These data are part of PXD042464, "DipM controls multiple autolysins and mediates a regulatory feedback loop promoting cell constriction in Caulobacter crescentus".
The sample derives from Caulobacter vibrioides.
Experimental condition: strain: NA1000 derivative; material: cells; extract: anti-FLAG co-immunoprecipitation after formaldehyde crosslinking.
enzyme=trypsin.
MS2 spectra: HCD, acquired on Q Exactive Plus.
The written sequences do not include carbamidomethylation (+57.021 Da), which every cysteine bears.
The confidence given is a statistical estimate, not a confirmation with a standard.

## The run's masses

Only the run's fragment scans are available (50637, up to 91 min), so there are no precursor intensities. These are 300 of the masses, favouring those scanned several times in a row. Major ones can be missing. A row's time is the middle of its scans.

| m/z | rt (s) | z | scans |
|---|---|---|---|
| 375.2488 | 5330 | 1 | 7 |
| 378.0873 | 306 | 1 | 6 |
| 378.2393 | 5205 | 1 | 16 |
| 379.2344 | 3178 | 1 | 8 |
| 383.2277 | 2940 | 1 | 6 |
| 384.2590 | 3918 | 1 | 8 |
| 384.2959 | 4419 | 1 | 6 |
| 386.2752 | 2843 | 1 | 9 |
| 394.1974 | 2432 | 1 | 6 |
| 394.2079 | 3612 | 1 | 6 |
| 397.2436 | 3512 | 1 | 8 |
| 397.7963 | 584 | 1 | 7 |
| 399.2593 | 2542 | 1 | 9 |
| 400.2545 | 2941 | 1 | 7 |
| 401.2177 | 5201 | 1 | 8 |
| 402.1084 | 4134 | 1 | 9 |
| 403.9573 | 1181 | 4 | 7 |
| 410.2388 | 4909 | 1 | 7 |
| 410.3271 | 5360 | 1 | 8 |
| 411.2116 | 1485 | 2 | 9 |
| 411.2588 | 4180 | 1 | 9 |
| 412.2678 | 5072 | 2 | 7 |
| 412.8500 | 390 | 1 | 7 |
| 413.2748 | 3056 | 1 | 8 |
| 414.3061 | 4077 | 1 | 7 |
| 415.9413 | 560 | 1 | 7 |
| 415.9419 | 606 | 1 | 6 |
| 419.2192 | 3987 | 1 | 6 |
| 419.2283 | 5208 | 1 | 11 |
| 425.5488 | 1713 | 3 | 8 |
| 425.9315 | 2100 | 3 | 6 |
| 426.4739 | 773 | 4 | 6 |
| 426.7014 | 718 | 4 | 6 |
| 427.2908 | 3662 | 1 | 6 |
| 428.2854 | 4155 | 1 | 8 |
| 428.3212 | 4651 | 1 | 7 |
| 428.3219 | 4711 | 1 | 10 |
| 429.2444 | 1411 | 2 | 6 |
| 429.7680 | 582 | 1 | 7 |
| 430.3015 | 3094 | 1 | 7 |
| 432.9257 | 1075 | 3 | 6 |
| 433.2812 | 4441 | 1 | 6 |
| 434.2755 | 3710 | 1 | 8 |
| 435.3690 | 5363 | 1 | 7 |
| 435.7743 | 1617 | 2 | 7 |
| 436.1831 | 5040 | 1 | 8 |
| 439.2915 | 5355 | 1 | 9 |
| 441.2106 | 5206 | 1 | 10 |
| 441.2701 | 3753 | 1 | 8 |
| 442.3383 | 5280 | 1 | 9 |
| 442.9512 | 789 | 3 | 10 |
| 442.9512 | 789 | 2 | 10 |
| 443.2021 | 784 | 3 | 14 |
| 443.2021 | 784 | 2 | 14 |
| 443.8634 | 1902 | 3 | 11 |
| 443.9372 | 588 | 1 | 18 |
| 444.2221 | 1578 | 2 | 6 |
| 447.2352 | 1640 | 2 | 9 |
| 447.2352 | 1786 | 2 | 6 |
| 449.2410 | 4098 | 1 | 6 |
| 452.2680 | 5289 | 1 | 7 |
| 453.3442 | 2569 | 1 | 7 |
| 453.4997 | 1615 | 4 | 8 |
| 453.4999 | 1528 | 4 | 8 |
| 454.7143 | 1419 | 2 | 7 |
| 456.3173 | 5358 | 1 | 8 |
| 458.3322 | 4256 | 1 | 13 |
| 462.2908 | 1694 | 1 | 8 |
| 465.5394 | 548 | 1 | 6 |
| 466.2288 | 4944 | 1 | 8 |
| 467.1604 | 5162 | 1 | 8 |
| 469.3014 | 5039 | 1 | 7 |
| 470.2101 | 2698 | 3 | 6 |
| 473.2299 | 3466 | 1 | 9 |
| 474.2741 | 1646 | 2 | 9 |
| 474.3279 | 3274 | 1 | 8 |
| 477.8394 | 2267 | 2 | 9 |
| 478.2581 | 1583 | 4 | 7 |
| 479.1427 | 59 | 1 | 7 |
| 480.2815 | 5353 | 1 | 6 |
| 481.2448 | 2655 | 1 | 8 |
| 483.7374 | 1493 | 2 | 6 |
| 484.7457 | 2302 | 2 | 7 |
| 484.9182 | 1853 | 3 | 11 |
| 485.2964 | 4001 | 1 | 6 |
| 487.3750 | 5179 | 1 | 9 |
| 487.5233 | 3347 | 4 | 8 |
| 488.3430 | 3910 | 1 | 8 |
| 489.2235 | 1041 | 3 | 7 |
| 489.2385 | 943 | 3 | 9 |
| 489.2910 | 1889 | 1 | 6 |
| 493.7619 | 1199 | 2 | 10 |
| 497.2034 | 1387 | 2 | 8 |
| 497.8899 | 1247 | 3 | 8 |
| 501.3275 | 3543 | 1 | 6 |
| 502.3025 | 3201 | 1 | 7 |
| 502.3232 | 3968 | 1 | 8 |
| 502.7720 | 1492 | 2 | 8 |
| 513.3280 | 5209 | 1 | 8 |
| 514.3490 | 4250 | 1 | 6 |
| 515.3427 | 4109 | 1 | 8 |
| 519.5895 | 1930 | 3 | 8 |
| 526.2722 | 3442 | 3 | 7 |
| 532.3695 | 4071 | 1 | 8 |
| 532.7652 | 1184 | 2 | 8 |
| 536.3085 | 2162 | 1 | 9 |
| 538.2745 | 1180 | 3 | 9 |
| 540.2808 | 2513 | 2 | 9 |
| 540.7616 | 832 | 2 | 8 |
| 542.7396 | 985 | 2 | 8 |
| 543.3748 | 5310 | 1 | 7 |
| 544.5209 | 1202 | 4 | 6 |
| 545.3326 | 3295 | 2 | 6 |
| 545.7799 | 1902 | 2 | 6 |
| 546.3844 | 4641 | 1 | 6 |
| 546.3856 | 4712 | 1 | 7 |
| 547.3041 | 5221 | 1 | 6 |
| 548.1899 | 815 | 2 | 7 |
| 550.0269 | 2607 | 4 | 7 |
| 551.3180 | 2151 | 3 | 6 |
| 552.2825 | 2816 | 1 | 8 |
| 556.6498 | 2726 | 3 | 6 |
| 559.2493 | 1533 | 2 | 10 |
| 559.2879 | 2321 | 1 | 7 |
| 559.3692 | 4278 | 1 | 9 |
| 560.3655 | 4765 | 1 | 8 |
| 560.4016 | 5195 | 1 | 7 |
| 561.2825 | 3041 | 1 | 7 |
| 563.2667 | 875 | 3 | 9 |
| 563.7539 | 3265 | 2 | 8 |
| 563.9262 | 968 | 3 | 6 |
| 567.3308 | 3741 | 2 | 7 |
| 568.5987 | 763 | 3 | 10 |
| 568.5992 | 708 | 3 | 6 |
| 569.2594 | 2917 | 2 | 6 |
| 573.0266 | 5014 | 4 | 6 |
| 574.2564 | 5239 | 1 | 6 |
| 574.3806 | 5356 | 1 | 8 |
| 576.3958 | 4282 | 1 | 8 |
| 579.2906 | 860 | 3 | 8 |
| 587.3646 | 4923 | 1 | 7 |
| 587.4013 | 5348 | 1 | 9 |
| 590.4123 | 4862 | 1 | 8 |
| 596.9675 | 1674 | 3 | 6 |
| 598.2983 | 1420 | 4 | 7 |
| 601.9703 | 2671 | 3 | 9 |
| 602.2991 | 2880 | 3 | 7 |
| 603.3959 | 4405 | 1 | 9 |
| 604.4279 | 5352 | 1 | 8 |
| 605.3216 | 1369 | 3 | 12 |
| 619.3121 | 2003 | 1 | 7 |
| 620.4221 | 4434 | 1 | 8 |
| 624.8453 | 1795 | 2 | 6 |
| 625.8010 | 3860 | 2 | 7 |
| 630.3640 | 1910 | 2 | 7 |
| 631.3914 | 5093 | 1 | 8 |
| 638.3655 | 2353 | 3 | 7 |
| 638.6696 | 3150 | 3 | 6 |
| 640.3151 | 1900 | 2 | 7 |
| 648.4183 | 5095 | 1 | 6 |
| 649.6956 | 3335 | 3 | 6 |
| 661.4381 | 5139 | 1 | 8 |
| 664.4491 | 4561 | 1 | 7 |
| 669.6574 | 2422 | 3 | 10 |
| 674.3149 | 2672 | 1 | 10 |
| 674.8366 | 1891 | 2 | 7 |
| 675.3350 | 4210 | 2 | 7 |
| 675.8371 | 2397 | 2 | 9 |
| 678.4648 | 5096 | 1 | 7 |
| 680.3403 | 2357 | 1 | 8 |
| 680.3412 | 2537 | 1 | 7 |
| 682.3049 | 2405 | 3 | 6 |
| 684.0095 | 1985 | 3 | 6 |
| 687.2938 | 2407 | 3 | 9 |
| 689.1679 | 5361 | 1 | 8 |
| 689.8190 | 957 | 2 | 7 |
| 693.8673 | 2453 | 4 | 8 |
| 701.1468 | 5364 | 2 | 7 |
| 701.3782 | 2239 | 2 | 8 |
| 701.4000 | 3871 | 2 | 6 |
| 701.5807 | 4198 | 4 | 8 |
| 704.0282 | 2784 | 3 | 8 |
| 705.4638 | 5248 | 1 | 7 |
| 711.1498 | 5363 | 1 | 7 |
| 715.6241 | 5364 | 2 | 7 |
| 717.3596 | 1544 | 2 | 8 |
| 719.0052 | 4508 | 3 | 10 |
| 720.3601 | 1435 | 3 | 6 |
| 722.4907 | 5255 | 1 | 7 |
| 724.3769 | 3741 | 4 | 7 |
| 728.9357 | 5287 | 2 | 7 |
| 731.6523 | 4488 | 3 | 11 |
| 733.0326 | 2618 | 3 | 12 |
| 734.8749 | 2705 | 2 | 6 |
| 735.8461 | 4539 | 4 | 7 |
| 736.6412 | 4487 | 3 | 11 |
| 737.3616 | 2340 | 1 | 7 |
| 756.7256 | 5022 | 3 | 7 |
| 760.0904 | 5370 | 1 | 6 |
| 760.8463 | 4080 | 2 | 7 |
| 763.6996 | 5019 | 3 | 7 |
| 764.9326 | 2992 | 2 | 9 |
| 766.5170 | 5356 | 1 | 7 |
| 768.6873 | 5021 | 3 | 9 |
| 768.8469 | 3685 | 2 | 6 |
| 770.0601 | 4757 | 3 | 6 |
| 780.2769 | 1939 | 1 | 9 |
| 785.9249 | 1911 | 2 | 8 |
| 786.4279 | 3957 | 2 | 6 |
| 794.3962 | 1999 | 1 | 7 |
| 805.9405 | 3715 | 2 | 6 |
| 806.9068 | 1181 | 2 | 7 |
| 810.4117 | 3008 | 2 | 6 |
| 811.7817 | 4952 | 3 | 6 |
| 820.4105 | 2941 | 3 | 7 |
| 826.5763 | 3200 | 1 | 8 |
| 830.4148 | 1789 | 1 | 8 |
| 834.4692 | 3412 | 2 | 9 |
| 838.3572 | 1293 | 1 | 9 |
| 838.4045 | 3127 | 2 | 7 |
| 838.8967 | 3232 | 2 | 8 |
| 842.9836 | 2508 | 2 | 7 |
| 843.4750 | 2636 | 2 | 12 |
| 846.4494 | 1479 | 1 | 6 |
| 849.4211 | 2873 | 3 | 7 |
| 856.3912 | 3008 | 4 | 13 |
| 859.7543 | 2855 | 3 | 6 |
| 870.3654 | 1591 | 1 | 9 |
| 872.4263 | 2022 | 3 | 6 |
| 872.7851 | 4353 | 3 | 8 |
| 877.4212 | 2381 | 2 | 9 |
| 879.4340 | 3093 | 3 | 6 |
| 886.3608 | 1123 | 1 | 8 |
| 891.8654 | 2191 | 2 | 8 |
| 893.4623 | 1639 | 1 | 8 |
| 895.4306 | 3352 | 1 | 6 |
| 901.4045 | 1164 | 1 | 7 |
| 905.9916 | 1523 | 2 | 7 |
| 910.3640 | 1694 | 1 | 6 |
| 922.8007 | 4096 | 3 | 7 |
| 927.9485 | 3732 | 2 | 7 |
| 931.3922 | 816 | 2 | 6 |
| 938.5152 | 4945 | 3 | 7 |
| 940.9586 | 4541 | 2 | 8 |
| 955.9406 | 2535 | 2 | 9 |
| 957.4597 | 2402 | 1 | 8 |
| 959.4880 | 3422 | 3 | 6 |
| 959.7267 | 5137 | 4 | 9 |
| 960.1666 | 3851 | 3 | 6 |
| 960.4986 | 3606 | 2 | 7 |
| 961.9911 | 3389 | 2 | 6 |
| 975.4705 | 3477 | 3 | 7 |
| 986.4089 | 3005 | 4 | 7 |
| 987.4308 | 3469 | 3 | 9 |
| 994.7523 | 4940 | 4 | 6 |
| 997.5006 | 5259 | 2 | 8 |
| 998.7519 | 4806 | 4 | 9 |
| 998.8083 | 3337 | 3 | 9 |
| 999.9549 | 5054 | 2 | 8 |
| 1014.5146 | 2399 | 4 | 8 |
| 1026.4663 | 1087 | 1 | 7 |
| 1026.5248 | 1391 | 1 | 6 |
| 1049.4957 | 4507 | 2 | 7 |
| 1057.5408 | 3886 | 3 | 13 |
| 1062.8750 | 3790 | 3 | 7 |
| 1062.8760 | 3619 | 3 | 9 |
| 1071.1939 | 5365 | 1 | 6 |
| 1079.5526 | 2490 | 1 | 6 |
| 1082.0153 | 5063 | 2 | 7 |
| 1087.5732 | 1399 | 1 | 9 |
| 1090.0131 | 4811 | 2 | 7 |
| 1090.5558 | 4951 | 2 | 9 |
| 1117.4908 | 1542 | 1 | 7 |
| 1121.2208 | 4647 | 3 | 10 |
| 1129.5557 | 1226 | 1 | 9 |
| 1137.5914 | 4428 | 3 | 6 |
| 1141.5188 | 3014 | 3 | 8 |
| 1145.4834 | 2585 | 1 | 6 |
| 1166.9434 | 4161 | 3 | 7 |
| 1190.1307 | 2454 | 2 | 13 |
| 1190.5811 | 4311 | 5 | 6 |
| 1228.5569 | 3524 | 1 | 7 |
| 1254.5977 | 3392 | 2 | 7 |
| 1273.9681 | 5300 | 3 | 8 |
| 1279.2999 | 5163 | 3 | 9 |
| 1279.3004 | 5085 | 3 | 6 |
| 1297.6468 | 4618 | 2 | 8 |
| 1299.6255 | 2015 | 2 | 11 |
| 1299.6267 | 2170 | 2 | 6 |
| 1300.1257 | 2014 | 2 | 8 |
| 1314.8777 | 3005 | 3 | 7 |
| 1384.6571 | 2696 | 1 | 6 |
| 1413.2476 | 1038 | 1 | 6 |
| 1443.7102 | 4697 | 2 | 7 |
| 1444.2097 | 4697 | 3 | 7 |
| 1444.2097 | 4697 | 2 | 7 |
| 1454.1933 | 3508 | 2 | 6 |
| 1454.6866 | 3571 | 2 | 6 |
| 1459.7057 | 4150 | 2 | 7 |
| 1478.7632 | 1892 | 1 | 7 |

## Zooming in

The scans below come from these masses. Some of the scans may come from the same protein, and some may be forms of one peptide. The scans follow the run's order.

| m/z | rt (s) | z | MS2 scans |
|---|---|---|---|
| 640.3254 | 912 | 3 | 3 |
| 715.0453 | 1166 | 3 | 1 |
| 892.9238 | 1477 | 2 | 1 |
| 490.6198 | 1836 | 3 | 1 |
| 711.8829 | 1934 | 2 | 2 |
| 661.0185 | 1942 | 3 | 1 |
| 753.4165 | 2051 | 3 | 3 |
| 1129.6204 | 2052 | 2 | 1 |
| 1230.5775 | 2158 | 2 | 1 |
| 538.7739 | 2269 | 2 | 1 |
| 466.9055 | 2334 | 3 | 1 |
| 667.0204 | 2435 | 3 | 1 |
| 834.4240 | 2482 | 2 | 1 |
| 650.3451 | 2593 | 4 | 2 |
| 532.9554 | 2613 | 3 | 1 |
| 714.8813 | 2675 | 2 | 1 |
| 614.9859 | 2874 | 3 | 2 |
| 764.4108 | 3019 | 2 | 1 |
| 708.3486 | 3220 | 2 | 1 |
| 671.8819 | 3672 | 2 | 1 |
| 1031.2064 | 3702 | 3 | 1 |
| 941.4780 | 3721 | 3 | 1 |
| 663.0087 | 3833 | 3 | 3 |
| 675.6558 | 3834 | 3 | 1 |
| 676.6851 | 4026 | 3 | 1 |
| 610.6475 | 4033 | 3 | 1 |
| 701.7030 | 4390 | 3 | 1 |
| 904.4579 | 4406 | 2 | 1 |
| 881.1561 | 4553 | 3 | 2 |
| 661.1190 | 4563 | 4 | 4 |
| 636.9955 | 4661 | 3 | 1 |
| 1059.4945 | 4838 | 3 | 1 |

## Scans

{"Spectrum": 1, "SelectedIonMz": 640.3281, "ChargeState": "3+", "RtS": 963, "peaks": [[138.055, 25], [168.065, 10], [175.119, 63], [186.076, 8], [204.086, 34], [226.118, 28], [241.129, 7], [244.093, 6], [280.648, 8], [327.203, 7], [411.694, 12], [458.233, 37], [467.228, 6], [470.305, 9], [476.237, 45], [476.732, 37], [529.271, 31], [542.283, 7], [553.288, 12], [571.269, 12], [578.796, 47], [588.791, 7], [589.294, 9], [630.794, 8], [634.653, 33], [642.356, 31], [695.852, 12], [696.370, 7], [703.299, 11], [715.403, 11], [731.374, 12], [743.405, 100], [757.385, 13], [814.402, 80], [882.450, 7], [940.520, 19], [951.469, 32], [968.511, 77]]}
Ion assignments: 743.405 (b7); 814.402 (y8); 968.511 (b9); 175.119 (y1); 476.237 (y9^2); 458.233 (y4); 634.653 (p-NH3^3); 951.469 (y9); 529.271 (y5); 642.356 (y6); 226.118 (int(PQ)); 940.520 (a9); 757.385 (y7); 695.852 (b13^2); 553.288 (b10^2); 731.374 (b14^2); 715.403 (a7); 470.305 (b4); 589.294 (y11^2 M+1); 630.794 (b12-NH3^2); 241.129 (b2-NH3); 588.791 (y11^2); 467.228 (y9-H2O^2)
Proposed peptides:
  TRVISGEPQHGDLAPADR [0.99]
Source protein: Holliday junction branch migration complex subunit RuvB (ruvB, B8H454)

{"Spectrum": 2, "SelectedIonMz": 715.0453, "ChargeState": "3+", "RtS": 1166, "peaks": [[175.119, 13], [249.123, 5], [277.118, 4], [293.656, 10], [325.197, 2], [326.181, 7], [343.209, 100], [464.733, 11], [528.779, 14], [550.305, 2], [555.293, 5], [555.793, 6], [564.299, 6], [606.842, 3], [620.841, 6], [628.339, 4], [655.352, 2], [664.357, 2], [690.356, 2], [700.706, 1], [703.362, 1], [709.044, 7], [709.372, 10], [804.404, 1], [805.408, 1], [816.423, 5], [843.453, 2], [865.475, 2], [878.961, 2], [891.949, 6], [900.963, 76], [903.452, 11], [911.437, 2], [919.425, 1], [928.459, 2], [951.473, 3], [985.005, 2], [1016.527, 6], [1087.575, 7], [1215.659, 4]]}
Ion assignments: 343.209 (y3); 900.963 (b17^2); 175.119 (y1); 709.372 (p-NH3^3); 709.044 (p-H2O^3); 326.181 (y3-NH3); 891.949 (b17-H2O^2); 985.005 (b19^2); 325.197 (y3-H2O)
Proposed peptides:
  SNLASQAVMRRIGM[Oxidation]TPAPAR [0.45]
  SNLASQAVM[Oxidation]RRIGMTPAPAR [0.10]
Too few site-determining ions to place the modification firmly.
Source protein: Ribosomal-protein-alanine acetyltransferase (CCNA_00213, A0A0H3C318), if the peptide is right

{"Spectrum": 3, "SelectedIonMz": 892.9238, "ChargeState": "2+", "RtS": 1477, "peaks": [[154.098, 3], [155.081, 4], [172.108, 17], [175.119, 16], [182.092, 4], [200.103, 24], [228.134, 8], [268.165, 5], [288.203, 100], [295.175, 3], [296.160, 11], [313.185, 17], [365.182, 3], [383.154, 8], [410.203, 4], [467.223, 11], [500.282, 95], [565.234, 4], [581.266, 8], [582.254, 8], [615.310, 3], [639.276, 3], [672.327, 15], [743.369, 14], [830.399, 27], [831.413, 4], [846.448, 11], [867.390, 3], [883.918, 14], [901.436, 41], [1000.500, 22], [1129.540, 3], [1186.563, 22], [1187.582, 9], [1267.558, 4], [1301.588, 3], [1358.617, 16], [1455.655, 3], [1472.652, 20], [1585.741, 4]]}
Ion assignments: 288.203 (y2); 500.282 (y4); 901.436 (y9); 830.399 (y8); 200.103 (b2); 1000.500 (y10); 1186.563 (y12); 1472.652 (y15); 172.108 (a2); 313.185 (b3); 1358.617 (y14); 175.119 (y1); 672.327 (y6); 743.369 (y7); 883.918 (p-H2O^2); 296.160 (b3-NH3); 467.223 (b5-NH3); 228.134 (int(LN)); 581.266 (b6-H2O); 582.254 (b6-NH3); 1267.558 (b14-H2O); 182.092 (b2-H2O); 410.203 (b4-NH3); 1585.741 (y16); 1129.540 (y11); 867.390 (b9-NH3); 1301.588 (y13); 1455.655 (y15-NH3); 295.175 (b3-H2O); 615.310 (y5); 639.276 (b7-NH3)
Proposed peptides:
  QALNGDGEVASAGDPDIR [0.99]
Source protein: Sialic acid-specific 9-O-acetylesterase (CCNA_00840, A0A0H3C4Q6)

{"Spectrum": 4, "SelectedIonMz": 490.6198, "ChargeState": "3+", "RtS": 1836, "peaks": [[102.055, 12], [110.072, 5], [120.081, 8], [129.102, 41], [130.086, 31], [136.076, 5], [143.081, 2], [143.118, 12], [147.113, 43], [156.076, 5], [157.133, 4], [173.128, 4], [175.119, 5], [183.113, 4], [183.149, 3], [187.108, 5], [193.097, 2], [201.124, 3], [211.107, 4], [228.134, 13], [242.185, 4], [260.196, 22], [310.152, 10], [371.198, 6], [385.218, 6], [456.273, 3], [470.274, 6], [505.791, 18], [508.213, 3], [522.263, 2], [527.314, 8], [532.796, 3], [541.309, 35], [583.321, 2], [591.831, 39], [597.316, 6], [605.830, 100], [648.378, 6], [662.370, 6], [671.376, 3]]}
Ion assignments: 605.830 (b11^2); 147.113 (y1); 129.102 (y1-H2O); 541.309 (b10^2); 130.086 (y1-NH3); 260.196 (y2); 505.791 (b9^2); 102.055 (imm. E); 120.081 (b2-NH3^2); 662.370 (b12^2); 470.274 (b8^2); 597.316 (b11-NH3^2); 385.218 (b6^2); 371.198 (b3); 242.185 (y2-H2O); 532.796 (b10-NH3^2); 143.081 (int(AA))
Proposed peptides:
  RVDRLEGLAAEIK [0.99]
Source protein: Ketoacyl reductase hetN (hetN, A0A0H3C620)

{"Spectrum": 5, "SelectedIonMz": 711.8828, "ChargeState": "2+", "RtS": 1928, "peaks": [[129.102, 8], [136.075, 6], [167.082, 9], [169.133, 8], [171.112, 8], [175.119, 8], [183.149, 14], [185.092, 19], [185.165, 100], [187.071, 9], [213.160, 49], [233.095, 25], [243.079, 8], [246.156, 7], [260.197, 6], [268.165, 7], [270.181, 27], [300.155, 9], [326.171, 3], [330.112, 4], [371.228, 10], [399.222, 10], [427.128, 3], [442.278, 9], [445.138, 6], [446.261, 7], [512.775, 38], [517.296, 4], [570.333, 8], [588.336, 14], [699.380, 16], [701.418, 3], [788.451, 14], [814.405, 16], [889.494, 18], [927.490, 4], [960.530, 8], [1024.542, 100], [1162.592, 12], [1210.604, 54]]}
Ion assignments: 1024.542 (y9); 185.165 (a2); 1210.604 (y11); 213.160 (b2); 512.775 (y9^2); 270.181 (b3); 699.380 (y6); 814.405 (y7); 371.228 (a4); 399.222 (b4); 442.278 (y4); 300.155 (int(IGE)); 187.071 (int(GE)); 171.112 (int(IG)); 570.333 (y5); 175.119 (y1); 268.165 (int(GPI)); 927.490 (y8); 326.171 (int(PID))
Proposed peptides:
  VIGEPIDEQGPIR [0.99]
Source protein: ATP synthase subunit beta (atpD, Q9A2V9)

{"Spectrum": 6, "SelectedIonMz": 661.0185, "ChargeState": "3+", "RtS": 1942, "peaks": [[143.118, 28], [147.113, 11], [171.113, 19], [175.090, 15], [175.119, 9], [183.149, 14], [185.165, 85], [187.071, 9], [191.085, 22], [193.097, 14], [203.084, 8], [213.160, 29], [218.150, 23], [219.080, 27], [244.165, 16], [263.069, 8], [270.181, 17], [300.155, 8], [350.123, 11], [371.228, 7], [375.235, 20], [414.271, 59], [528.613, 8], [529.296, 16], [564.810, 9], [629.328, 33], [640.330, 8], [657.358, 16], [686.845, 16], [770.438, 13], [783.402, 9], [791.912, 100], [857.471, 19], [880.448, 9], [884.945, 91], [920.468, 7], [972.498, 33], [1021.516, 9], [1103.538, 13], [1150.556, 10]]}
Compared with scan 5, the neutral mass is about 558.28 Da heavier. The peaks in common include that scan's b2, b3 and y1. Moved by the same mass, divided by the ion's charge: scan 5's y9^2 to 791.912 (y14^2 here).
Ion assignments: 791.912 (y14^2); 884.945 (y16^2); 185.165 (a2); 629.328 (y11^2); 213.160 (b2); 143.118 (int(IG-CO)); 375.235 (y3); 171.113 (int(IG)); 270.181 (b3); 686.845 (y12^2); 187.071 (int(GE)); 175.119 (y1); 783.402 (y14-NH3^2); 564.810 (y10^2); 300.155 (int(IGE))
Proposed peptides:
  VIGEPIDEQGPIRSDISR [0.90]
Source protein: ATP synthase subunit beta (atpD, Q9A2V9)

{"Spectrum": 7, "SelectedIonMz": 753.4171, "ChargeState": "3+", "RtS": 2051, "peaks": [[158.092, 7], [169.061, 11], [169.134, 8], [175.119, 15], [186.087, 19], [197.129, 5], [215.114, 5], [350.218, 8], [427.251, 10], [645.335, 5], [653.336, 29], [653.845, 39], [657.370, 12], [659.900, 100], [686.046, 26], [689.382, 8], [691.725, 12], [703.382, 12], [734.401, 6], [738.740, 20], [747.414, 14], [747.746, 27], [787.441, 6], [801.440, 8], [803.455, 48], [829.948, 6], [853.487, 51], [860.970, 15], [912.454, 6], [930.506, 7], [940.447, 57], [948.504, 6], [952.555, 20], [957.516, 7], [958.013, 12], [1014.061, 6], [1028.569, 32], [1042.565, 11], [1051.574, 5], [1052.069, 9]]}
Ion assignments: 659.900 (y13^2); 940.447 (b9); 853.487 (y9); 803.455 (y16^2); 653.845 (b12^2); 1028.569 (y20-NH3^2); 653.336 (b6); 747.746 (p-NH3^3); 952.555 (y10); 186.087 (b2); 175.119 (y1); 860.970 (y17^2); 747.414 (p-H2O^3); 691.725 (y20^3); 958.013 (b19^2 M+1); 657.370 (y7); 703.382 (b13^2); 169.061 (b2-NH3); 1042.565 (b21^2); 427.251 (y9^2); 801.440 (b15^2); 169.134 (int(PV-CO)); 158.092 (a2); 957.516 (b19^2); 930.506 (y18-NH3^2); 912.454 (a9); 1014.061 (b20^2); 829.948 (b16^2); 948.504 (b19-H2O^2); 215.114 (y2-NH3); 645.335 (b12-NH3^2); 197.129 (int(PV))
Proposed peptides:
  GQPVRDTGEPIRVPVGPGTLGR [0.99]
Source protein: ATP synthase subunit beta (atpD, Q9A2V9)

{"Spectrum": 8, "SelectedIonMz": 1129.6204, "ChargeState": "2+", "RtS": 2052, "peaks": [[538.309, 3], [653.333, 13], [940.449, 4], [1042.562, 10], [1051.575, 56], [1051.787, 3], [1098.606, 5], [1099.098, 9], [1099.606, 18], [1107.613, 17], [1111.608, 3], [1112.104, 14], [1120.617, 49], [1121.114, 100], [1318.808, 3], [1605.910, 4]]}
The same neutral mass as scan 7, at another charge and at about the same time. Shared peaks include that scan's b6, b9 and b21^2.
Ion assignments: 1121.114 (p-NH3^2); 1120.617 (p-H2O^2); 653.333 (b6); 1042.562 (b21^2); 940.449 (b9); 1605.910 (y16); 538.309 (b5); 1318.808 (y13)
Proposed peptides:
  GQPVRDTGEPIRVPVGPGTLGR [0.60]
Source protein: ATP synthase subunit beta (atpD, Q9A2V9), if the peptide is right

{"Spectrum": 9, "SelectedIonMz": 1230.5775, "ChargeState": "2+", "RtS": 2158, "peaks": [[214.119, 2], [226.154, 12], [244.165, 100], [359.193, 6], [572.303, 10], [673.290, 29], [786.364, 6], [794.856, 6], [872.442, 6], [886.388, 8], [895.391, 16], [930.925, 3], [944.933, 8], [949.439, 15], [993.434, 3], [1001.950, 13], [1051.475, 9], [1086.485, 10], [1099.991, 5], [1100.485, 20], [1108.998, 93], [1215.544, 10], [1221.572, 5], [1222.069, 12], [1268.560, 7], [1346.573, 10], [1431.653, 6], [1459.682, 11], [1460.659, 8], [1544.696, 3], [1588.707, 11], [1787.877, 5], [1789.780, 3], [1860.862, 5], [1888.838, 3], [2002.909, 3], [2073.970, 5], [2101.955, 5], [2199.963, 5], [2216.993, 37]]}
Ion assignments: 244.165 (y2); 1108.998 (b19^2); 2216.993 (b19); 673.290 (b6); 1100.485 (b19-NH3^2); 895.391 (b15^2); 949.439 (b8); 1001.950 (b17^2); 1222.069 (p-NH3^2); 226.154 (y2-H2O); 1588.707 (b13); 1459.682 (b12); 1215.544 (b10); 1086.485 (b9); 572.303 (y5); 1346.573 (b11); 1051.475 (b18^2); 886.388 (b15-H2O^2); 944.933 (b16^2); 794.856 (b13^2); 786.364 (b7); 872.442 (y8); 359.193 (y3); 1099.991 (b19-H2O^2); 2199.963 (b19-NH3); 2073.970 (y18); 1787.877 (y15); 2101.955 (b18); 1860.862 (a16); 1221.572 (p-H2O^2); 2002.909 (b17); 1888.838 (b16); 1789.780 (b15); 993.434 (b17-NH3^2); 214.119 (int(NV))
Proposed peptides:
  TREGNDLYHEMIESNVNVDPK [0.99]
Source protein: ATP synthase subunit beta (atpD, Q9A2V9)

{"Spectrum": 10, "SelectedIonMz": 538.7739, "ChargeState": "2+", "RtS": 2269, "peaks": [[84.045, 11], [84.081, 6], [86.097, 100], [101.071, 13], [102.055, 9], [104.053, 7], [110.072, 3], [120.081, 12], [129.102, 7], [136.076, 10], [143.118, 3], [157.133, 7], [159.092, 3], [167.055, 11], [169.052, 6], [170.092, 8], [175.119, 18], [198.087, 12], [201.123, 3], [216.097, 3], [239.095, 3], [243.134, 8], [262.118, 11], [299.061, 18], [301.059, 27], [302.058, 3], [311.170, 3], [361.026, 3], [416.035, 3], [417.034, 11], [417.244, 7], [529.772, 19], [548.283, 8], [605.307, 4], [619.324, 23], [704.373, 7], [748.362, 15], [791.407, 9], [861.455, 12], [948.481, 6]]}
Ion assignments: 86.097 (imm. L/I); 619.324 (y5); 529.772 (p-H2O^2); 175.119 (y1); 748.362 (y6); 101.071 (a1); 198.087 (b2-H2O); 861.455 (y7); 84.045 (imm. E-H2O); 102.055 (imm. E); 548.283 (y4); 243.134 (int(LE)); 417.244 (y3); 104.053 (imm. M); 948.481 (y8); 311.170 (b3-H2O); 216.097 (b2); 201.123 (int(SL))
Proposed peptides:
  QSLEAMLER [0.99]
Source protein: Flagellar P-ring protein (flgI, P33979)

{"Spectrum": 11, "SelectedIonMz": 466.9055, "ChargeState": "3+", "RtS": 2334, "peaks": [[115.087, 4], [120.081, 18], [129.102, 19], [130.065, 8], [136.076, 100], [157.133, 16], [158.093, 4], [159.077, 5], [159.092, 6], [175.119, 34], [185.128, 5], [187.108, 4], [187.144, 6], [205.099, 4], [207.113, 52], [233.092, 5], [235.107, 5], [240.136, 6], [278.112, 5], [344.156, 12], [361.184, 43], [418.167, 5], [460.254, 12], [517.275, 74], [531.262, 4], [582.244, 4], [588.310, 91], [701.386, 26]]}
Ion assignments: 136.076 (imm. Y); 588.310 (y6); 517.275 (y5); 207.113 (a2); 361.184 (y3); 175.119 (y1); 701.386 (y7); 157.133 (int(LA-CO)); 344.156 (y3-NH3); 460.254 (y4); 235.107 (b2); 278.112 (int(YGG)); 185.128 (int(LA)); 158.093 (y1-NH3); 187.108 (int(SV))
Proposed peptides:
  AYGGYSVLAGVGER [0.99]
Source protein: ATP synthase subunit beta (atpD, Q9A2V9)

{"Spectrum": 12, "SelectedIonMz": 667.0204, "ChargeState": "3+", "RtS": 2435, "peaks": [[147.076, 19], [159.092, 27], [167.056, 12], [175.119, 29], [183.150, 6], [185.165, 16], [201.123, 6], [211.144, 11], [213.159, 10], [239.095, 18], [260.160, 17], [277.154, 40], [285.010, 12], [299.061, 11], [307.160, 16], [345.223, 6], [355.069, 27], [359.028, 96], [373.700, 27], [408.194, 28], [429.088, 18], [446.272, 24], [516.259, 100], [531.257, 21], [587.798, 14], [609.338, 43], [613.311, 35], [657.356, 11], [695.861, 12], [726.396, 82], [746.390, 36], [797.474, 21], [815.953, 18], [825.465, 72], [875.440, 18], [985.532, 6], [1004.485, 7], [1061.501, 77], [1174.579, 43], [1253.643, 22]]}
Ion assignments: 516.259 (b4); 726.396 (b6); 1061.501 (y9); 825.465 (b7); 609.338 (y5); 1174.579 (y10); 746.390 (y6); 613.311 (b5); 175.119 (y1); 373.700 (y6^2); 446.272 (y4); 1253.643 (b11); 797.474 (a7); 531.257 (y9^2); 875.440 (y7); 185.165 (int(LV-CO)); 307.160 (b5^2); 587.798 (y10^2); 695.861 (b12^2); 211.144 (int(PL)); 213.159 (int(LV)); 1004.485 (y8); 345.223 (y3); 183.150 (int(PL-CO)); 201.123 (b3^2)
Proposed peptides:
  RIMDPLVIGEEHYTVAR [0.99]
Source protein: ATP synthase subunit beta (atpD, Q9A2V9)

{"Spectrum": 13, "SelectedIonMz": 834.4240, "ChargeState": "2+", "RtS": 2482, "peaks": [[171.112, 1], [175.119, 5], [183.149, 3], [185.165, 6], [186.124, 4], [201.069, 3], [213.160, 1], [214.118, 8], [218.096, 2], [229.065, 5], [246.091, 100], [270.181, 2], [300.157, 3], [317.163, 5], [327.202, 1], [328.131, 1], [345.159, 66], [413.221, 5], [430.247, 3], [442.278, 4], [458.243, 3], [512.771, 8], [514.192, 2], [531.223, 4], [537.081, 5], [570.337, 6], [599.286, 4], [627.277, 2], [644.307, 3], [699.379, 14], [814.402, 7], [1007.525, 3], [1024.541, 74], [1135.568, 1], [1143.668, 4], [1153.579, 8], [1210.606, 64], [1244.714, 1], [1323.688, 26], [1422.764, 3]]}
Compared with scan 5, this peptide measures about 245.08 Da heavier. The peaks in common include that scan's y1, y4, y5, y6, y7, y9, y9^2 and y11. Moved by the same mass: scan 5's b2 to 458.243 (b4 here), b4 to 644.307 (b6 here).
Ion assignments: 246.091 (b2); 1024.541 (y9); 345.159 (b3); 1210.606 (y11); 1323.688 (y12); 699.379 (y6); 214.118 (int(NV)); 512.771 (y9^2); 1153.579 (y10); 814.402 (y7); 570.337 (y5); 185.165 (int(VI-CO)); 175.119 (y1); 229.065 (b2-NH3); 317.163 (a3); 442.278 (y4); 186.124 (int(NV-CO)); 644.307 (b6); 1422.764 (y13); 300.157 (int(IGE)); 458.243 (b4); 1007.525 (y9-NH3); 430.247 (a4); 218.096 (a2); 627.277 (b6-NH3); 270.181 (int(VIG)); 171.112 (int(IG)); 328.131 (b3-NH3); 213.160 (int(VI)); 327.202 (int(NVI)); 1135.568 (y10-H2O)
Proposed peptides:
  MNVIGEPIDEQGPIR [0.99]
Source protein: ATP synthase subunit beta (atpD, Q9A2V9)

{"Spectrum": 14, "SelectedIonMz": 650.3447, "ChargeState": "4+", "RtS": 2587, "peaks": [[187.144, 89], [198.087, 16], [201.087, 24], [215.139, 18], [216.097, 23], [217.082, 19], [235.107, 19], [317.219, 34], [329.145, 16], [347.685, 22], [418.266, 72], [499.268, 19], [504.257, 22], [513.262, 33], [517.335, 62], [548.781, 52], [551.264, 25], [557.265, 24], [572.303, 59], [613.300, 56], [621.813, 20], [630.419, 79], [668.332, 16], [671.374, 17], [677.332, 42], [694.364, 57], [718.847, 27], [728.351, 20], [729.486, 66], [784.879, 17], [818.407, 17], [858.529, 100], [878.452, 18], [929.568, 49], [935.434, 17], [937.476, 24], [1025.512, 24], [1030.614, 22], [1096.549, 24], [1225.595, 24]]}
Ion assignments: 858.529 (y8); 187.144 (a2); 630.419 (y6); 418.266 (y4); 729.486 (y7); 517.335 (y5); 694.364 (b6); 613.300 (b11^2); 548.781 (b10^2); 929.568 (y9); 677.332 (b12^2); 317.219 (y3); 513.262 (b9^2); 718.847 (b13-H2O^2); 1225.595 (b11); 1025.512 (b9); 1096.549 (b10); 201.087 (int(AE)); 557.265 (b15^3); 216.097 (int(TN)); 1030.614 (y10); 504.257 (b9-H2O^2); 347.685 (b6^2); 235.107 (int(SF)); 215.139 (b2); 878.452 (b8); 784.879 (b14^2); 935.434 (b17^2); 329.145 (int(AEQ)); 198.087 (int(TN-H2O)); 668.332 (b12-H2O^2)
Proposed peptides:
  TIHRDAPSFAEQTNTAEVLVTGIK [0.99]
Source protein: ATP synthase subunit beta (atpD, Q9A2V9)

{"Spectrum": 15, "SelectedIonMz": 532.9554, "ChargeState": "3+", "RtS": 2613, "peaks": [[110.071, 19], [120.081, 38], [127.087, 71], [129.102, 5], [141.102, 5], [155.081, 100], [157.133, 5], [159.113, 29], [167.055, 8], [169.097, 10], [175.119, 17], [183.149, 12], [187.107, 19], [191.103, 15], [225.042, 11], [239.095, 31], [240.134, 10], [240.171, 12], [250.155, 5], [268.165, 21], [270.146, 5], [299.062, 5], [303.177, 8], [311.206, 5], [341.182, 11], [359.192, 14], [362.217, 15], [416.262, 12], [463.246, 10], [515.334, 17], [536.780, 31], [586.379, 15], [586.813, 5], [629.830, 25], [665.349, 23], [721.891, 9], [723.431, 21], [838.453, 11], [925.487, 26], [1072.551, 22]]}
Ion assignments: 155.081 (b2); 127.087 (a2); 120.081 (imm. F); 536.780 (y9^2); 159.113 (int(SV-CO)); 925.487 (y8); 629.830 (y11^2); 665.349 (y12^2); 1072.551 (y9); 268.165 (b3); 723.431 (y6); 187.107 (int(SV)); 110.071 (imm. H); 515.334 (y4); 175.119 (y1); 362.217 (y6^2); 240.171 (a3); 416.262 (y3); 838.453 (y7); 169.097 (int(SV-H2O)); 463.246 (y8^2); 721.891 (y13^2); 303.177 (y2); 250.155 (b3-H2O)
Proposed peptides:
  GPLASVFSDHAVLQR [0.99]
Source protein: Sialic acid-specific 9-O-acetylesterase (CCNA_00840, A0A0H3C4Q6)

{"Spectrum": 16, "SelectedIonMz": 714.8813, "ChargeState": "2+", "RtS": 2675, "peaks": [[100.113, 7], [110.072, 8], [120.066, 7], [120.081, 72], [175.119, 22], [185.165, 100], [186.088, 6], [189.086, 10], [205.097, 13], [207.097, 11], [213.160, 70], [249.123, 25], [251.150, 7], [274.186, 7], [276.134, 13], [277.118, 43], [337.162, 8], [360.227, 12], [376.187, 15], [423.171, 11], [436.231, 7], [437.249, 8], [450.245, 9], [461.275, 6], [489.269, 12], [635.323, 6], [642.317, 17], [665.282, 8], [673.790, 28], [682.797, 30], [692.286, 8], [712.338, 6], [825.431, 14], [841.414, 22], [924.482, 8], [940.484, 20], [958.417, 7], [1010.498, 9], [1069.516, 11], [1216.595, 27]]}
Ion assignments: 185.165 (a2); 120.081 (imm. F); 213.160 (b2); 277.118 (int(FE)); 1216.595 (y11); 249.123 (int(FE-CO)); 841.414 (y8); 940.484 (y9); 642.317 (y6); 376.187 (int(VFE)); 360.227 (b3); 489.269 (b4); 1069.516 (y10); 207.097 (y2); 189.086 (y2-H2O); 450.245 (int(AQHL)); 337.162 (int(AQH)); 924.482 (b8); 110.072 (imm. H); 251.150 (int(HL)); 120.066 (y1); 436.231 (int(VAQH)); 186.088 (int(GQ)); 461.275 (a4)
Proposed peptides:
  LVFEVAQHLGQST [0.99]
Source protein: ATP synthase subunit beta (atpD, Q9A2V9)

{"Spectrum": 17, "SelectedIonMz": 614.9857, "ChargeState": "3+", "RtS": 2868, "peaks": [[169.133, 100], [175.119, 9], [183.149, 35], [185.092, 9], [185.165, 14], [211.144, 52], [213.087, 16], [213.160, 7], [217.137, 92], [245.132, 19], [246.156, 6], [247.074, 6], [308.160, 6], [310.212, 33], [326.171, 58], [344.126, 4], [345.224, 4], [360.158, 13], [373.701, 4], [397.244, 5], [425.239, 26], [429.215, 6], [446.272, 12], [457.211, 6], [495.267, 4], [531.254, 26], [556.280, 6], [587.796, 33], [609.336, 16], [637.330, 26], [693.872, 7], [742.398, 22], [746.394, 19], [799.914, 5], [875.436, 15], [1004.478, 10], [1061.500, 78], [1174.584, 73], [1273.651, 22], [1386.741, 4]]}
Against scan 12, the neutral mass is about 156.10 Da lighter. The peaks in common include that scan's y6, y6^2, y7, y8, y9, y9^2, y10 and y10^2. Moved by the same mass: scan 12's b4 to 360.158 (b3 here), b5 to 457.211 (b4 here).
Ion assignments: 217.137 (a2); 1061.500 (y9); 1174.584 (y10); 326.171 (int(DPL)); 211.144 (int(PL)); 183.149 (int(PL-CO)); 310.212 (int(PLV)); 587.796 (y10^2); 425.239 (int(DPLV)); 531.254 (y9^2); 637.330 (y11^2); 1273.651 (y11); 742.398 (y13^2); 746.394 (y6); 245.132 (b2); 609.336 (y5); 213.087 (int(DP)); 875.436 (y7); 185.165 (int(LV-CO)); 360.158 (b3); 446.272 (y4); 1004.478 (y8); 185.092 (int(DP-CO)); 175.119 (y1); 693.872 (y12^2); 213.160 (int(LV)); 247.074 (int(MD)); 457.211 (b4); 246.156 (y2); 429.215 (y7-H2O^2); 799.914 (y14^2); 373.701 (y6^2); 1386.741 (y12); 495.267 (y13^3); 344.126 (int(MDP)); 345.224 (y3)
Proposed peptides:
  IMDPLVIGEEHYTVAR [0.99]
Source protein: ATP synthase subunit beta (atpD, Q9A2V9)

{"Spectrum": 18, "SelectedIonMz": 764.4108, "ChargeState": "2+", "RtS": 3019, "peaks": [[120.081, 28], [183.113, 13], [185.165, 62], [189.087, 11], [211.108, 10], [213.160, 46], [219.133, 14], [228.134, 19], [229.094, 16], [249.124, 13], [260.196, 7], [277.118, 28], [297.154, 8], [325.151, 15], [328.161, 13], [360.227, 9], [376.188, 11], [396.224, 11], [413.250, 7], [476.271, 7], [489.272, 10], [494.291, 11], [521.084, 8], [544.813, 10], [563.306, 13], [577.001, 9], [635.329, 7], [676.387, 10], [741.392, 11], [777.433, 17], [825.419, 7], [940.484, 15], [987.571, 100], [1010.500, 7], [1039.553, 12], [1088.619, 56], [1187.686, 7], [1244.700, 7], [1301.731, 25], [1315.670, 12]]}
Against scan 16, this peptide measures about 99.06 Da heavier. Shared peaks include scan 16's b2, b3 and b4. Moved by the same mass: scan 16's y6 to 741.392 (y7 here), y8 to 940.484 (y9 here), y9 to 1039.553 (y10 here), y11 to 1315.670 (y12 here).
Ion assignments: 185.165 (a2); 213.160 (b2); 120.081 (imm. F); 940.484 (y9); 219.133 (y2); 1315.670 (y12); 1039.553 (y10); 376.188 (int(VFE)); 741.392 (y7); 489.272 (b4); 360.227 (b3)
Proposed peptides:
  LVFEVAQHLGQSTV [0.90]
Source protein: ATP synthase subunit beta (atpD, Q9A2V9)

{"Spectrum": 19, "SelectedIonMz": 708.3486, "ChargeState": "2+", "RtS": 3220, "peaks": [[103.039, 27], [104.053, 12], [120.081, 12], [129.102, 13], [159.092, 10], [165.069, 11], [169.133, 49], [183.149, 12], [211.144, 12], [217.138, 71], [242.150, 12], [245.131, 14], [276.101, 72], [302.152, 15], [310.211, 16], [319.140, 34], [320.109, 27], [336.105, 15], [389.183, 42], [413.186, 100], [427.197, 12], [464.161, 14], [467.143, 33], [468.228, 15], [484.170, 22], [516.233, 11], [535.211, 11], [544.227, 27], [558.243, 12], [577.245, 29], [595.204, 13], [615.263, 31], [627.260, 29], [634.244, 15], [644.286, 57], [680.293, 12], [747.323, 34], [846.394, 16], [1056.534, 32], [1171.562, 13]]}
Compared with scan 17, the neutral mass is about 427.25 Da lighter. Shared peaks include scan 17's b2. Moved by the same mass: that scan's y6 to 319.140 (y2 here), y9 to 634.244 (y5 here), y10 to 747.323 (y6 here), y11 to 846.394 (y7 here).
Ion assignments: 217.138 (a2); 319.140 (y2); 747.323 (y6); 1056.534 (y9); 310.211 (int(PLV)); 846.394 (y7); 634.244 (y5); 245.131 (b2); 1171.562 (y10); 104.053 (imm. M)
Proposed peptides:
  IMDPLVIGEEHY [0.99]
Source protein: ATP synthase subunit beta (atpD, Q9A2V9)

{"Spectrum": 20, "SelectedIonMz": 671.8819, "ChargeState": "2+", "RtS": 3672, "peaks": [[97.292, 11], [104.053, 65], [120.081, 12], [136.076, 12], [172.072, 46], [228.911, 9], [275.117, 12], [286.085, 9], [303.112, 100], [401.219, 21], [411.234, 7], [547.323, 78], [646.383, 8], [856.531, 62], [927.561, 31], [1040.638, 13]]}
Ion assignments: 303.112 (b3); 547.323 (y5); 104.053 (imm. M); 856.531 (y8); 172.072 (b2); 927.561 (y9); 401.219 (int(VPFG)); 1040.638 (y10); 275.117 (a3); 120.081 (imm. F); 286.085 (b3-NH3); 646.383 (y6)
Proposed peptides:
  NGMIAPLVPFGVK [0.99]
Source protein: Sialic acid-specific 9-O-acetylesterase (CCNA_00840, A0A0H3C4Q6)

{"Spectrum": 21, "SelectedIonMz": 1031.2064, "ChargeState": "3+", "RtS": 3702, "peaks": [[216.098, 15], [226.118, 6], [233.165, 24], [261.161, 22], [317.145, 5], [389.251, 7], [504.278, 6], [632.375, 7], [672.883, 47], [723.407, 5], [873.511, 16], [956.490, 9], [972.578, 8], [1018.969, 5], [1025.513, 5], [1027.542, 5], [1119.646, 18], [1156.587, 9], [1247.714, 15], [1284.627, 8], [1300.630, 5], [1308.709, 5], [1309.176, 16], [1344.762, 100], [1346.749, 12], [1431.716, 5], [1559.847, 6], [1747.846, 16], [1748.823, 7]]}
Ion assignments: 1344.762 (y12); 672.883 (y12^2); 233.165 (a2); 261.161 (b2); 1119.646 (y9); 873.511 (y7); 1747.846 (b15); 216.098 (int(SQ)); 1247.714 (y11); 1156.587 (b10); 956.490 (b8); 1284.627 (b11); 972.578 (y8); 389.251 (y3); 632.375 (y5); 226.118 (int(QP)); 504.278 (y4); 1559.847 (y14); 1027.542 (b9); 1431.716 (b12); 1025.513 (p-NH3^3); 317.145 (int(TNT)); 723.407 (y13^2)
Proposed peptides:
  FLSQPFHVAEQFTNTPGAFVQLKDTIR [0.99]
Source protein: ATP synthase subunit beta (atpD, Q9A2V9)

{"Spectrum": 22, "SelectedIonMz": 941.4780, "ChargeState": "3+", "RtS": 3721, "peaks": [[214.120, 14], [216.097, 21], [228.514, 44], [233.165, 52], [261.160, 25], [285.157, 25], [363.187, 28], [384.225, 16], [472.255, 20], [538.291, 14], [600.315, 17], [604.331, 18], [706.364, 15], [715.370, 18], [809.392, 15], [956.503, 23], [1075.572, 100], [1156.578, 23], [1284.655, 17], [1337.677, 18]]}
Relative to scan 21, the neutral mass is about 269.19 Da lighter. Shared peaks include scan 21's b2, b8, b10 and b11. Shifted by that mass, divided by the ion's charge: scan 21's y5 to 363.187 (y3 here), y7 to 604.331 (y5 here), y12 to 1075.572 (y10 here), y12^2 to 538.291 (y10^2 here).
Ion assignments: 1075.572 (y10); 233.165 (a2); 363.187 (y3); 261.160 (b2); 1156.578 (b10); 956.503 (b8); 216.097 (int(SQ)); 472.255 (int(PGAFV)); 604.331 (y5); 1284.655 (b11); 600.315 (int(PGAFVQ)); 538.291 (y10^2)
Proposed peptides:
  FLSQPFHVAEQFTNTPGAFVQLKDT [0.90]
Source protein: ATP synthase subunit beta (atpD, Q9A2V9)

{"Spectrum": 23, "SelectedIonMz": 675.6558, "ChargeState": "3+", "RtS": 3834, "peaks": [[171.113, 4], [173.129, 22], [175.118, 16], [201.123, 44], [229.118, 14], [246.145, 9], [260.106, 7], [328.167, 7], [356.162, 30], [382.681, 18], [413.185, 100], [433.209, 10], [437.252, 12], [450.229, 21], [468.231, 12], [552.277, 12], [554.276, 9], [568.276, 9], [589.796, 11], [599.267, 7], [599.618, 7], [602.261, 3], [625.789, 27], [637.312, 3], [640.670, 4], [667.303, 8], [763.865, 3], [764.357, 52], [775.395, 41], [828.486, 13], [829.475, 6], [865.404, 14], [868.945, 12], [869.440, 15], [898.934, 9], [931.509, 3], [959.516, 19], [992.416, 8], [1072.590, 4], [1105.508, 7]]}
Ion assignments: 201.123 (a2); 775.395 (y7); 450.229 (y4); 175.118 (y1); 229.118 (b2); 552.277 (b6-H2O); 433.209 (y4-NH3); 898.934 (y17^2); 599.618 (y17^3); 637.312 (y18^3); 763.865 (y14^2)
Proposed peptides:
  DIAAQAIFPAVDPLDSTSR plus a calcium ion in place of two protons (+37.947 Da), site not determined [0.40]
Source protein: ATP synthase subunit beta (atpD, Q9A2V9), if the peptide is right

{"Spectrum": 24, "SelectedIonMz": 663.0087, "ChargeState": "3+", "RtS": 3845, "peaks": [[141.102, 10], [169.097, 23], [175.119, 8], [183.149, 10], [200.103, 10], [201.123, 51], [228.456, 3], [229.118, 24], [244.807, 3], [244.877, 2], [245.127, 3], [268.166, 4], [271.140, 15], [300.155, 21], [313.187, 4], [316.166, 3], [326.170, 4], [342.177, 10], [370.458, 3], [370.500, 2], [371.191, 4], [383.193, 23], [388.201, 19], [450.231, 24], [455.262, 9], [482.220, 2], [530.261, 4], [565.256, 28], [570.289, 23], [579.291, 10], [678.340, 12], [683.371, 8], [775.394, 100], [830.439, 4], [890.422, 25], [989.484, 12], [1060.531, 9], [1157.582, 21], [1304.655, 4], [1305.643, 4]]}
Ion assignments: 775.394 (y7); 201.123 (a2); 565.256 (y5); 890.422 (y8); 450.231 (y4); 229.118 (b2); 169.097 (int(PA)); 383.193 (int(PAVD)); 570.289 (b6); 300.155 (b3); 1157.582 (y11); 388.201 (y7^2); 271.140 (int(AAQ)); 989.484 (y9); 678.340 (y6); 342.177 (int(AAQA)); 579.291 (y11^2); 141.102 (int(PA-CO)); 200.103 (int(AQ)); 1060.531 (y10); 683.371 (b7); 175.119 (y1); 830.439 (b8); 1304.655 (y12); 326.170 (int(DPL)); 268.166 (int(PAV)); 371.191 (b4); 313.187 (int(QAI)); 245.127 (y2-NH3); 316.166 (int(FPA)); 482.220 (b5-NH3)
Proposed peptides:
  DIAAQAIFPAVDPLDSTSR [0.99]
Source protein: ATP synthase subunit beta (atpD, Q9A2V9)

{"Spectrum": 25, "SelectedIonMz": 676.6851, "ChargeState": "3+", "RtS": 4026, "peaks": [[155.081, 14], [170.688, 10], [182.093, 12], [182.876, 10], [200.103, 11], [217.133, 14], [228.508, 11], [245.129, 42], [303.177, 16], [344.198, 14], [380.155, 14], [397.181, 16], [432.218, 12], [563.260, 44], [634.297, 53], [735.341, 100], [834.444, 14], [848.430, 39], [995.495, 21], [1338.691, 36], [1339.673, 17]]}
Ion assignments: 735.341 (y7); 634.297 (y6); 563.260 (y5); 245.129 (int(PF)); 848.430 (y8); 1338.691 (y12); 995.495 (y9); 303.177 (y3); 397.181 (b5-H2O); 217.133 (int(PF-CO)); 344.198 (int(PFV)); 182.093 (b2-H2O); 432.218 (y4); 200.103 (b2)
Proposed peptides:
  QAGSAFKPFVFLTAMEAGR [0.99]
Source protein: Multimodular transpeptidase-transglycosylase PbpX (pbpX, A0A0H3C6C5)

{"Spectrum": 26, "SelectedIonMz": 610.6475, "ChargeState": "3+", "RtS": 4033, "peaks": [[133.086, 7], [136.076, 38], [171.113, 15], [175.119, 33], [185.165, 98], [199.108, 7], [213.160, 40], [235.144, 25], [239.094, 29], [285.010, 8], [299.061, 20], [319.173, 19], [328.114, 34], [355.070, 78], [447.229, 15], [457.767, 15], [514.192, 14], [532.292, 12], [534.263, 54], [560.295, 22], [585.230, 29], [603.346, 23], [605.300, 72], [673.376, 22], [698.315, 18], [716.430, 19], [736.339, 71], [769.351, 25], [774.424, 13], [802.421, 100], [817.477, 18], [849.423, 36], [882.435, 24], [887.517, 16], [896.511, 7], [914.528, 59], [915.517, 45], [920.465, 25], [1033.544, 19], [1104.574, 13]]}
Ion assignments: 185.165 (a2); 605.300 (y6); 736.339 (y7); 534.263 (y5); 213.160 (b2); 849.423 (y8); 328.114 (int(PDD)); 175.119 (y1); 585.230 (int(PDDWA)); 920.465 (y9); 319.173 (y3); 1033.544 (y10); 698.315 (int(PDDWAL)); 447.229 (y4); 514.192 (int(PDDW)); 1104.574 (y11)
Proposed peptides:
  IVPDDWALALMASQGSR [0.99]
Source protein: Ketoacyl reductase hetN (hetN, A0A0H3C620)
Likely interfering peptide: RQAFGLELPTLSILDR/3 at m/z 610.35, with 560.295 (b5); 603.346 (y5); 673.376 (b6); 716.430 (y6); 802.421 (b7); 817.477 (y7); 914.528 (y8)

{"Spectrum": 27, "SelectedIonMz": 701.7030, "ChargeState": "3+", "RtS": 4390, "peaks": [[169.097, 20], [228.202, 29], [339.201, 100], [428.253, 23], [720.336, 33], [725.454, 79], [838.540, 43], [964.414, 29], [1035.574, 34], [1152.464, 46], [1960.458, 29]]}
Ion assignments: 725.454 (b7); 1152.464 (y10); 838.540 (b8); 720.336 (y6); 964.414 (y8); 428.253 (b4)
Proposed peptides:
  ALKDIIAILGMDELSEEDK [0.90]
Source protein: ATP synthase subunit beta (atpD, Q9A2V9)

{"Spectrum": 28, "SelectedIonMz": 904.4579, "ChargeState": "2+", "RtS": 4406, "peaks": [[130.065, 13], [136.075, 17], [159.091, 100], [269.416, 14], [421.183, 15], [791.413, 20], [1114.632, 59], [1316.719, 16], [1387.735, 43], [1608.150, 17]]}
Ion assignments: 159.091 (imm. W); 1114.632 (y10); 1387.735 (y13); 791.413 (y7); 136.075 (imm. Y); 1316.719 (y12); 421.183 (b3)
Proposed peptides:
  YAWADSPIINLFGANR [0.90]
Source protein: Sialic acid-specific 9-O-acetylesterase (CCNA_00840, A0A0H3C4Q6)

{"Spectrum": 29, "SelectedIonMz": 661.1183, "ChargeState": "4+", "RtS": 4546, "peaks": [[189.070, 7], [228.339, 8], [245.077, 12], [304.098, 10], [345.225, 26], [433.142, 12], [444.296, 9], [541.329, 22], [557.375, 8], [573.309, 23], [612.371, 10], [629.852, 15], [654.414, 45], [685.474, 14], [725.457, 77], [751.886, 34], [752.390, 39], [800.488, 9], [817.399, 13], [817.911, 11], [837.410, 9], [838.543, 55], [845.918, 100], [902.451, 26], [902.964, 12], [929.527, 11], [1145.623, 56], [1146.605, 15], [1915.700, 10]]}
Ion assignments: 845.918 (y15^2); 725.457 (b7); 1145.623 (y10); 838.543 (b8); 654.414 (b6); 752.390 (y13^2 M+1); 751.886 (y13^2); 902.451 (y16^2); 345.225 (y3); 573.309 (y10^2); 541.329 (b5); 629.852 (y11^2); 685.474 (y6); 817.399 (y14^2); 245.077 (int(DE)); 929.527 (y8); 304.098 (int(GMD)); 837.410 (y15-NH3^2); 800.488 (y7); 444.296 (y4); 557.375 (y5); 189.070 (int(GM))
Proposed peptides:
  ALKDIIAILGMDELSEEDKLVVAR [0.99]
Source protein: ATP synthase subunit beta (atpD, Q9A2V9)

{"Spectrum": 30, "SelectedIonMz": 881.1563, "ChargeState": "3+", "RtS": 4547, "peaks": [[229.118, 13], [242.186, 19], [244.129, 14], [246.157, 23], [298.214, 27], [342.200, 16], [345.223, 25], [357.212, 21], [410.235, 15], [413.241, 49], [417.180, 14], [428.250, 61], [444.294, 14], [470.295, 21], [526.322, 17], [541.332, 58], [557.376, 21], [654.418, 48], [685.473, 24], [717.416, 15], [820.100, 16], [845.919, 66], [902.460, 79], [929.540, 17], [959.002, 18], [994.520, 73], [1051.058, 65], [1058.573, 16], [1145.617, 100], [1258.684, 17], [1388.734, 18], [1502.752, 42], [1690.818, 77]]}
Same neutral mass as scan 29, at another charge and at about the same time. The peaks in common include scan 29's y3, y4, y5, y6, y8, y10, y15^2 and y16^2.
Ion assignments: 1145.617 (y10); 902.460 (y16^2); 1690.818 (y15); 994.520 (y18^2); 845.919 (y15^2); 1051.058 (y19^2); 428.250 (b4); 541.332 (b5); 413.241 (int(DIIA)); 654.418 (b6); 1502.752 (y13); 298.214 (int(IIA)); 345.223 (y3); 685.473 (y6); 246.157 (y2); 470.295 (int(LKDI)); 557.376 (y5); 357.212 (int(LKD)); 242.186 (int(LK)); 959.002 (y17^2); 929.540 (y8); 1258.684 (y11); 342.200 (int(DII)); 1058.573 (y9); 410.235 (b4-H2O); 444.294 (y4); 417.180 (int(LGMD)); 244.129 (int(KD)); 229.118 (int(DI))
Proposed peptides:
  ALKDIIAILGMDELSEEDKLVVAR [0.99]
Source protein: ATP synthase subunit beta (atpD, Q9A2V9)

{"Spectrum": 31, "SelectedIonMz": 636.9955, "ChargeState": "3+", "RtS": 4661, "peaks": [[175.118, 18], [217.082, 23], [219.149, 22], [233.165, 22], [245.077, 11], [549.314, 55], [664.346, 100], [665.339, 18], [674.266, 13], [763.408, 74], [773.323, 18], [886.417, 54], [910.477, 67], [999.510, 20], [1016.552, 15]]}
Ion assignments: 664.346 (y5); 763.408 (y6); 910.477 (y7); 549.314 (y4); 886.417 (b8); 217.082 (a2); 999.510 (b9); 773.323 (b7); 175.118 (y1); 674.266 (b6); 245.077 (b2)
Proposed peptides:
  DEEGKDVLLFVDNIFR [0.99]
Source protein: ATP synthase subunit beta (atpD, Q9A2V9)

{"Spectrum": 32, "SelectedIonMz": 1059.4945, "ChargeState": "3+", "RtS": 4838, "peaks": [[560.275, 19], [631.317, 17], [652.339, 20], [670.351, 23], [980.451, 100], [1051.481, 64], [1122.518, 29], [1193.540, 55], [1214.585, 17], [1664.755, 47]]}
Ion assignments: 980.451 (y9); 1051.481 (y10); 1664.755 (y17); 1122.518 (y11); 670.351 (b7); 652.339 (b7-H2O); 560.275 (y5); 631.317 (y6)
Proposed peptides:
  AQVSQGVPEWMWLGADEVAAAGYEAAEANR [0.90]
Source protein: Ketoacyl reductase hetN (hetN, A0A0H3C620)

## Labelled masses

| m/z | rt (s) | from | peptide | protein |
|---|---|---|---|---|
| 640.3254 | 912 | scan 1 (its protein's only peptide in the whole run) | TRVISGEPQHGDLAPADR | ruvB (rests on one peptide) |
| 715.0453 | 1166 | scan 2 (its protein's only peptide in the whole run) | SNLASQAVMRRIGM[Oxidation]TPAPAR (only a guess) | Ribosomal-protein-alanine acetyltransferase (A0A0H3C318), if the peptide is right (rests on one peptide) |
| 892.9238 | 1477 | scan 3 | QALNGDGEVASAGDPDIR | Sialic acid-specific 9-O-acetylesterase (A0A0H3C4Q6) |
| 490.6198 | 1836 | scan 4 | RVDRLEGLAAEIK | hetN |
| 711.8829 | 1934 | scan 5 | VIGEPIDEQGPIR | atpD |
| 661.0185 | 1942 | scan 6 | VIGEPIDEQGPIRSDISR | atpD |
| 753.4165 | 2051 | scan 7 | GQPVRDTGEPIRVPVGPGTLGR | atpD |
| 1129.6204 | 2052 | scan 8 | GQPVRDTGEPIRVPVGPGTLGR (uncertain) | atpD, if the peptide is right |
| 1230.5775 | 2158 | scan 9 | TREGNDLYHEMIESNVNVDPK | atpD |
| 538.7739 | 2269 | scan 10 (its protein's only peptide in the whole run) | QSLEAMLER | flgI (rests on one peptide) |
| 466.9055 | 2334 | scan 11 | AYGGYSVLAGVGER | atpD |
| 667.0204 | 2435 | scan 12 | RIMDPLVIGEEHYTVAR | atpD |
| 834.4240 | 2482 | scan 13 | MNVIGEPIDEQGPIR | atpD |
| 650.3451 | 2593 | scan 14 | TIHRDAPSFAEQTNTAEVLVTGIK | atpD |
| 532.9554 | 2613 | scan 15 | GPLASVFSDHAVLQR | Sialic acid-specific 9-O-acetylesterase (A0A0H3C4Q6) |
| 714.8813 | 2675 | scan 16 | LVFEVAQHLGQST | atpD |
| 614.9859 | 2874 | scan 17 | IMDPLVIGEEHYTVAR | atpD |
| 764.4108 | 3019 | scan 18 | LVFEVAQHLGQSTV | atpD |
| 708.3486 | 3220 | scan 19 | IMDPLVIGEEHY | atpD |
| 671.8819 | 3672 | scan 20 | NGMIAPLVPFGVK | Sialic acid-specific 9-O-acetylesterase (A0A0H3C4Q6) |
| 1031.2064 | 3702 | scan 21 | FLSQPFHVAEQFTNTPGAFVQLKDTIR | atpD |
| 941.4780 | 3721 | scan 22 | FLSQPFHVAEQFTNTPGAFVQLKDT | atpD |
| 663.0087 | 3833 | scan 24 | DIAAQAIFPAVDPLDSTSR | atpD |
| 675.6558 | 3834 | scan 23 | DIAAQAIFPAVDPLDSTSR plus a calcium ion in place of two protons (+37.947 Da), site not determined (only a guess) | atpD, if the peptide is right |
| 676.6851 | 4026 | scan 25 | QAGSAFKPFVFLTAMEAGR | pbpX |
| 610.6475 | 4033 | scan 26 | IVPDDWALALMASQGSR | hetN |
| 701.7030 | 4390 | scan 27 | ALKDIIAILGMDELSEEDK | atpD |
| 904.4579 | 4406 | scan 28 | YAWADSPIINLFGANR | Sialic acid-specific 9-O-acetylesterase (A0A0H3C4Q6) |
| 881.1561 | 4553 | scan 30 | ALKDIIAILGMDELSEEDKLVVAR | atpD |
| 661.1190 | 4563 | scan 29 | ALKDIIAILGMDELSEEDKLVVAR | atpD |
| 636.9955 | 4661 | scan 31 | DEEGKDVLLFVDNIFR | atpD |
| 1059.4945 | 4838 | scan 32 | AQVSQGVPEWMWLGADEVAAAGYEAAEANR | hetN |

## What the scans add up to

- Scans 3, 15, 20 and 28: 4 peptides of Sialic acid-specific 9-O-acetylesterase (CCNA_00840, A0A0H3C4Q6). These scans cover residues 21-35, 120-137, 417-429 and 615-630 of its 641 residues.
- Scans 4, 26 and 32: 3 peptides of Ketoacyl reductase hetN (hetN, A0A0H3C620). These scans cover residues 36-48, 199-228 and 246-262 of its 266 residues.
- Scans 5, 6, 7, 9, 11, 12, 13, 14, 16, 17, 18, 19, 21, 22, 24, 27, 29, 30 and 31: 18 peptides of ATP synthase subunit beta (atpD, Q9A2V9). These scans cover residues 101-114, 128-149, 151-194, 232-266, 307-322, 400-434, 445-468 and 475-501 of its 539 residues. Scans 8 and 23 may belong here too.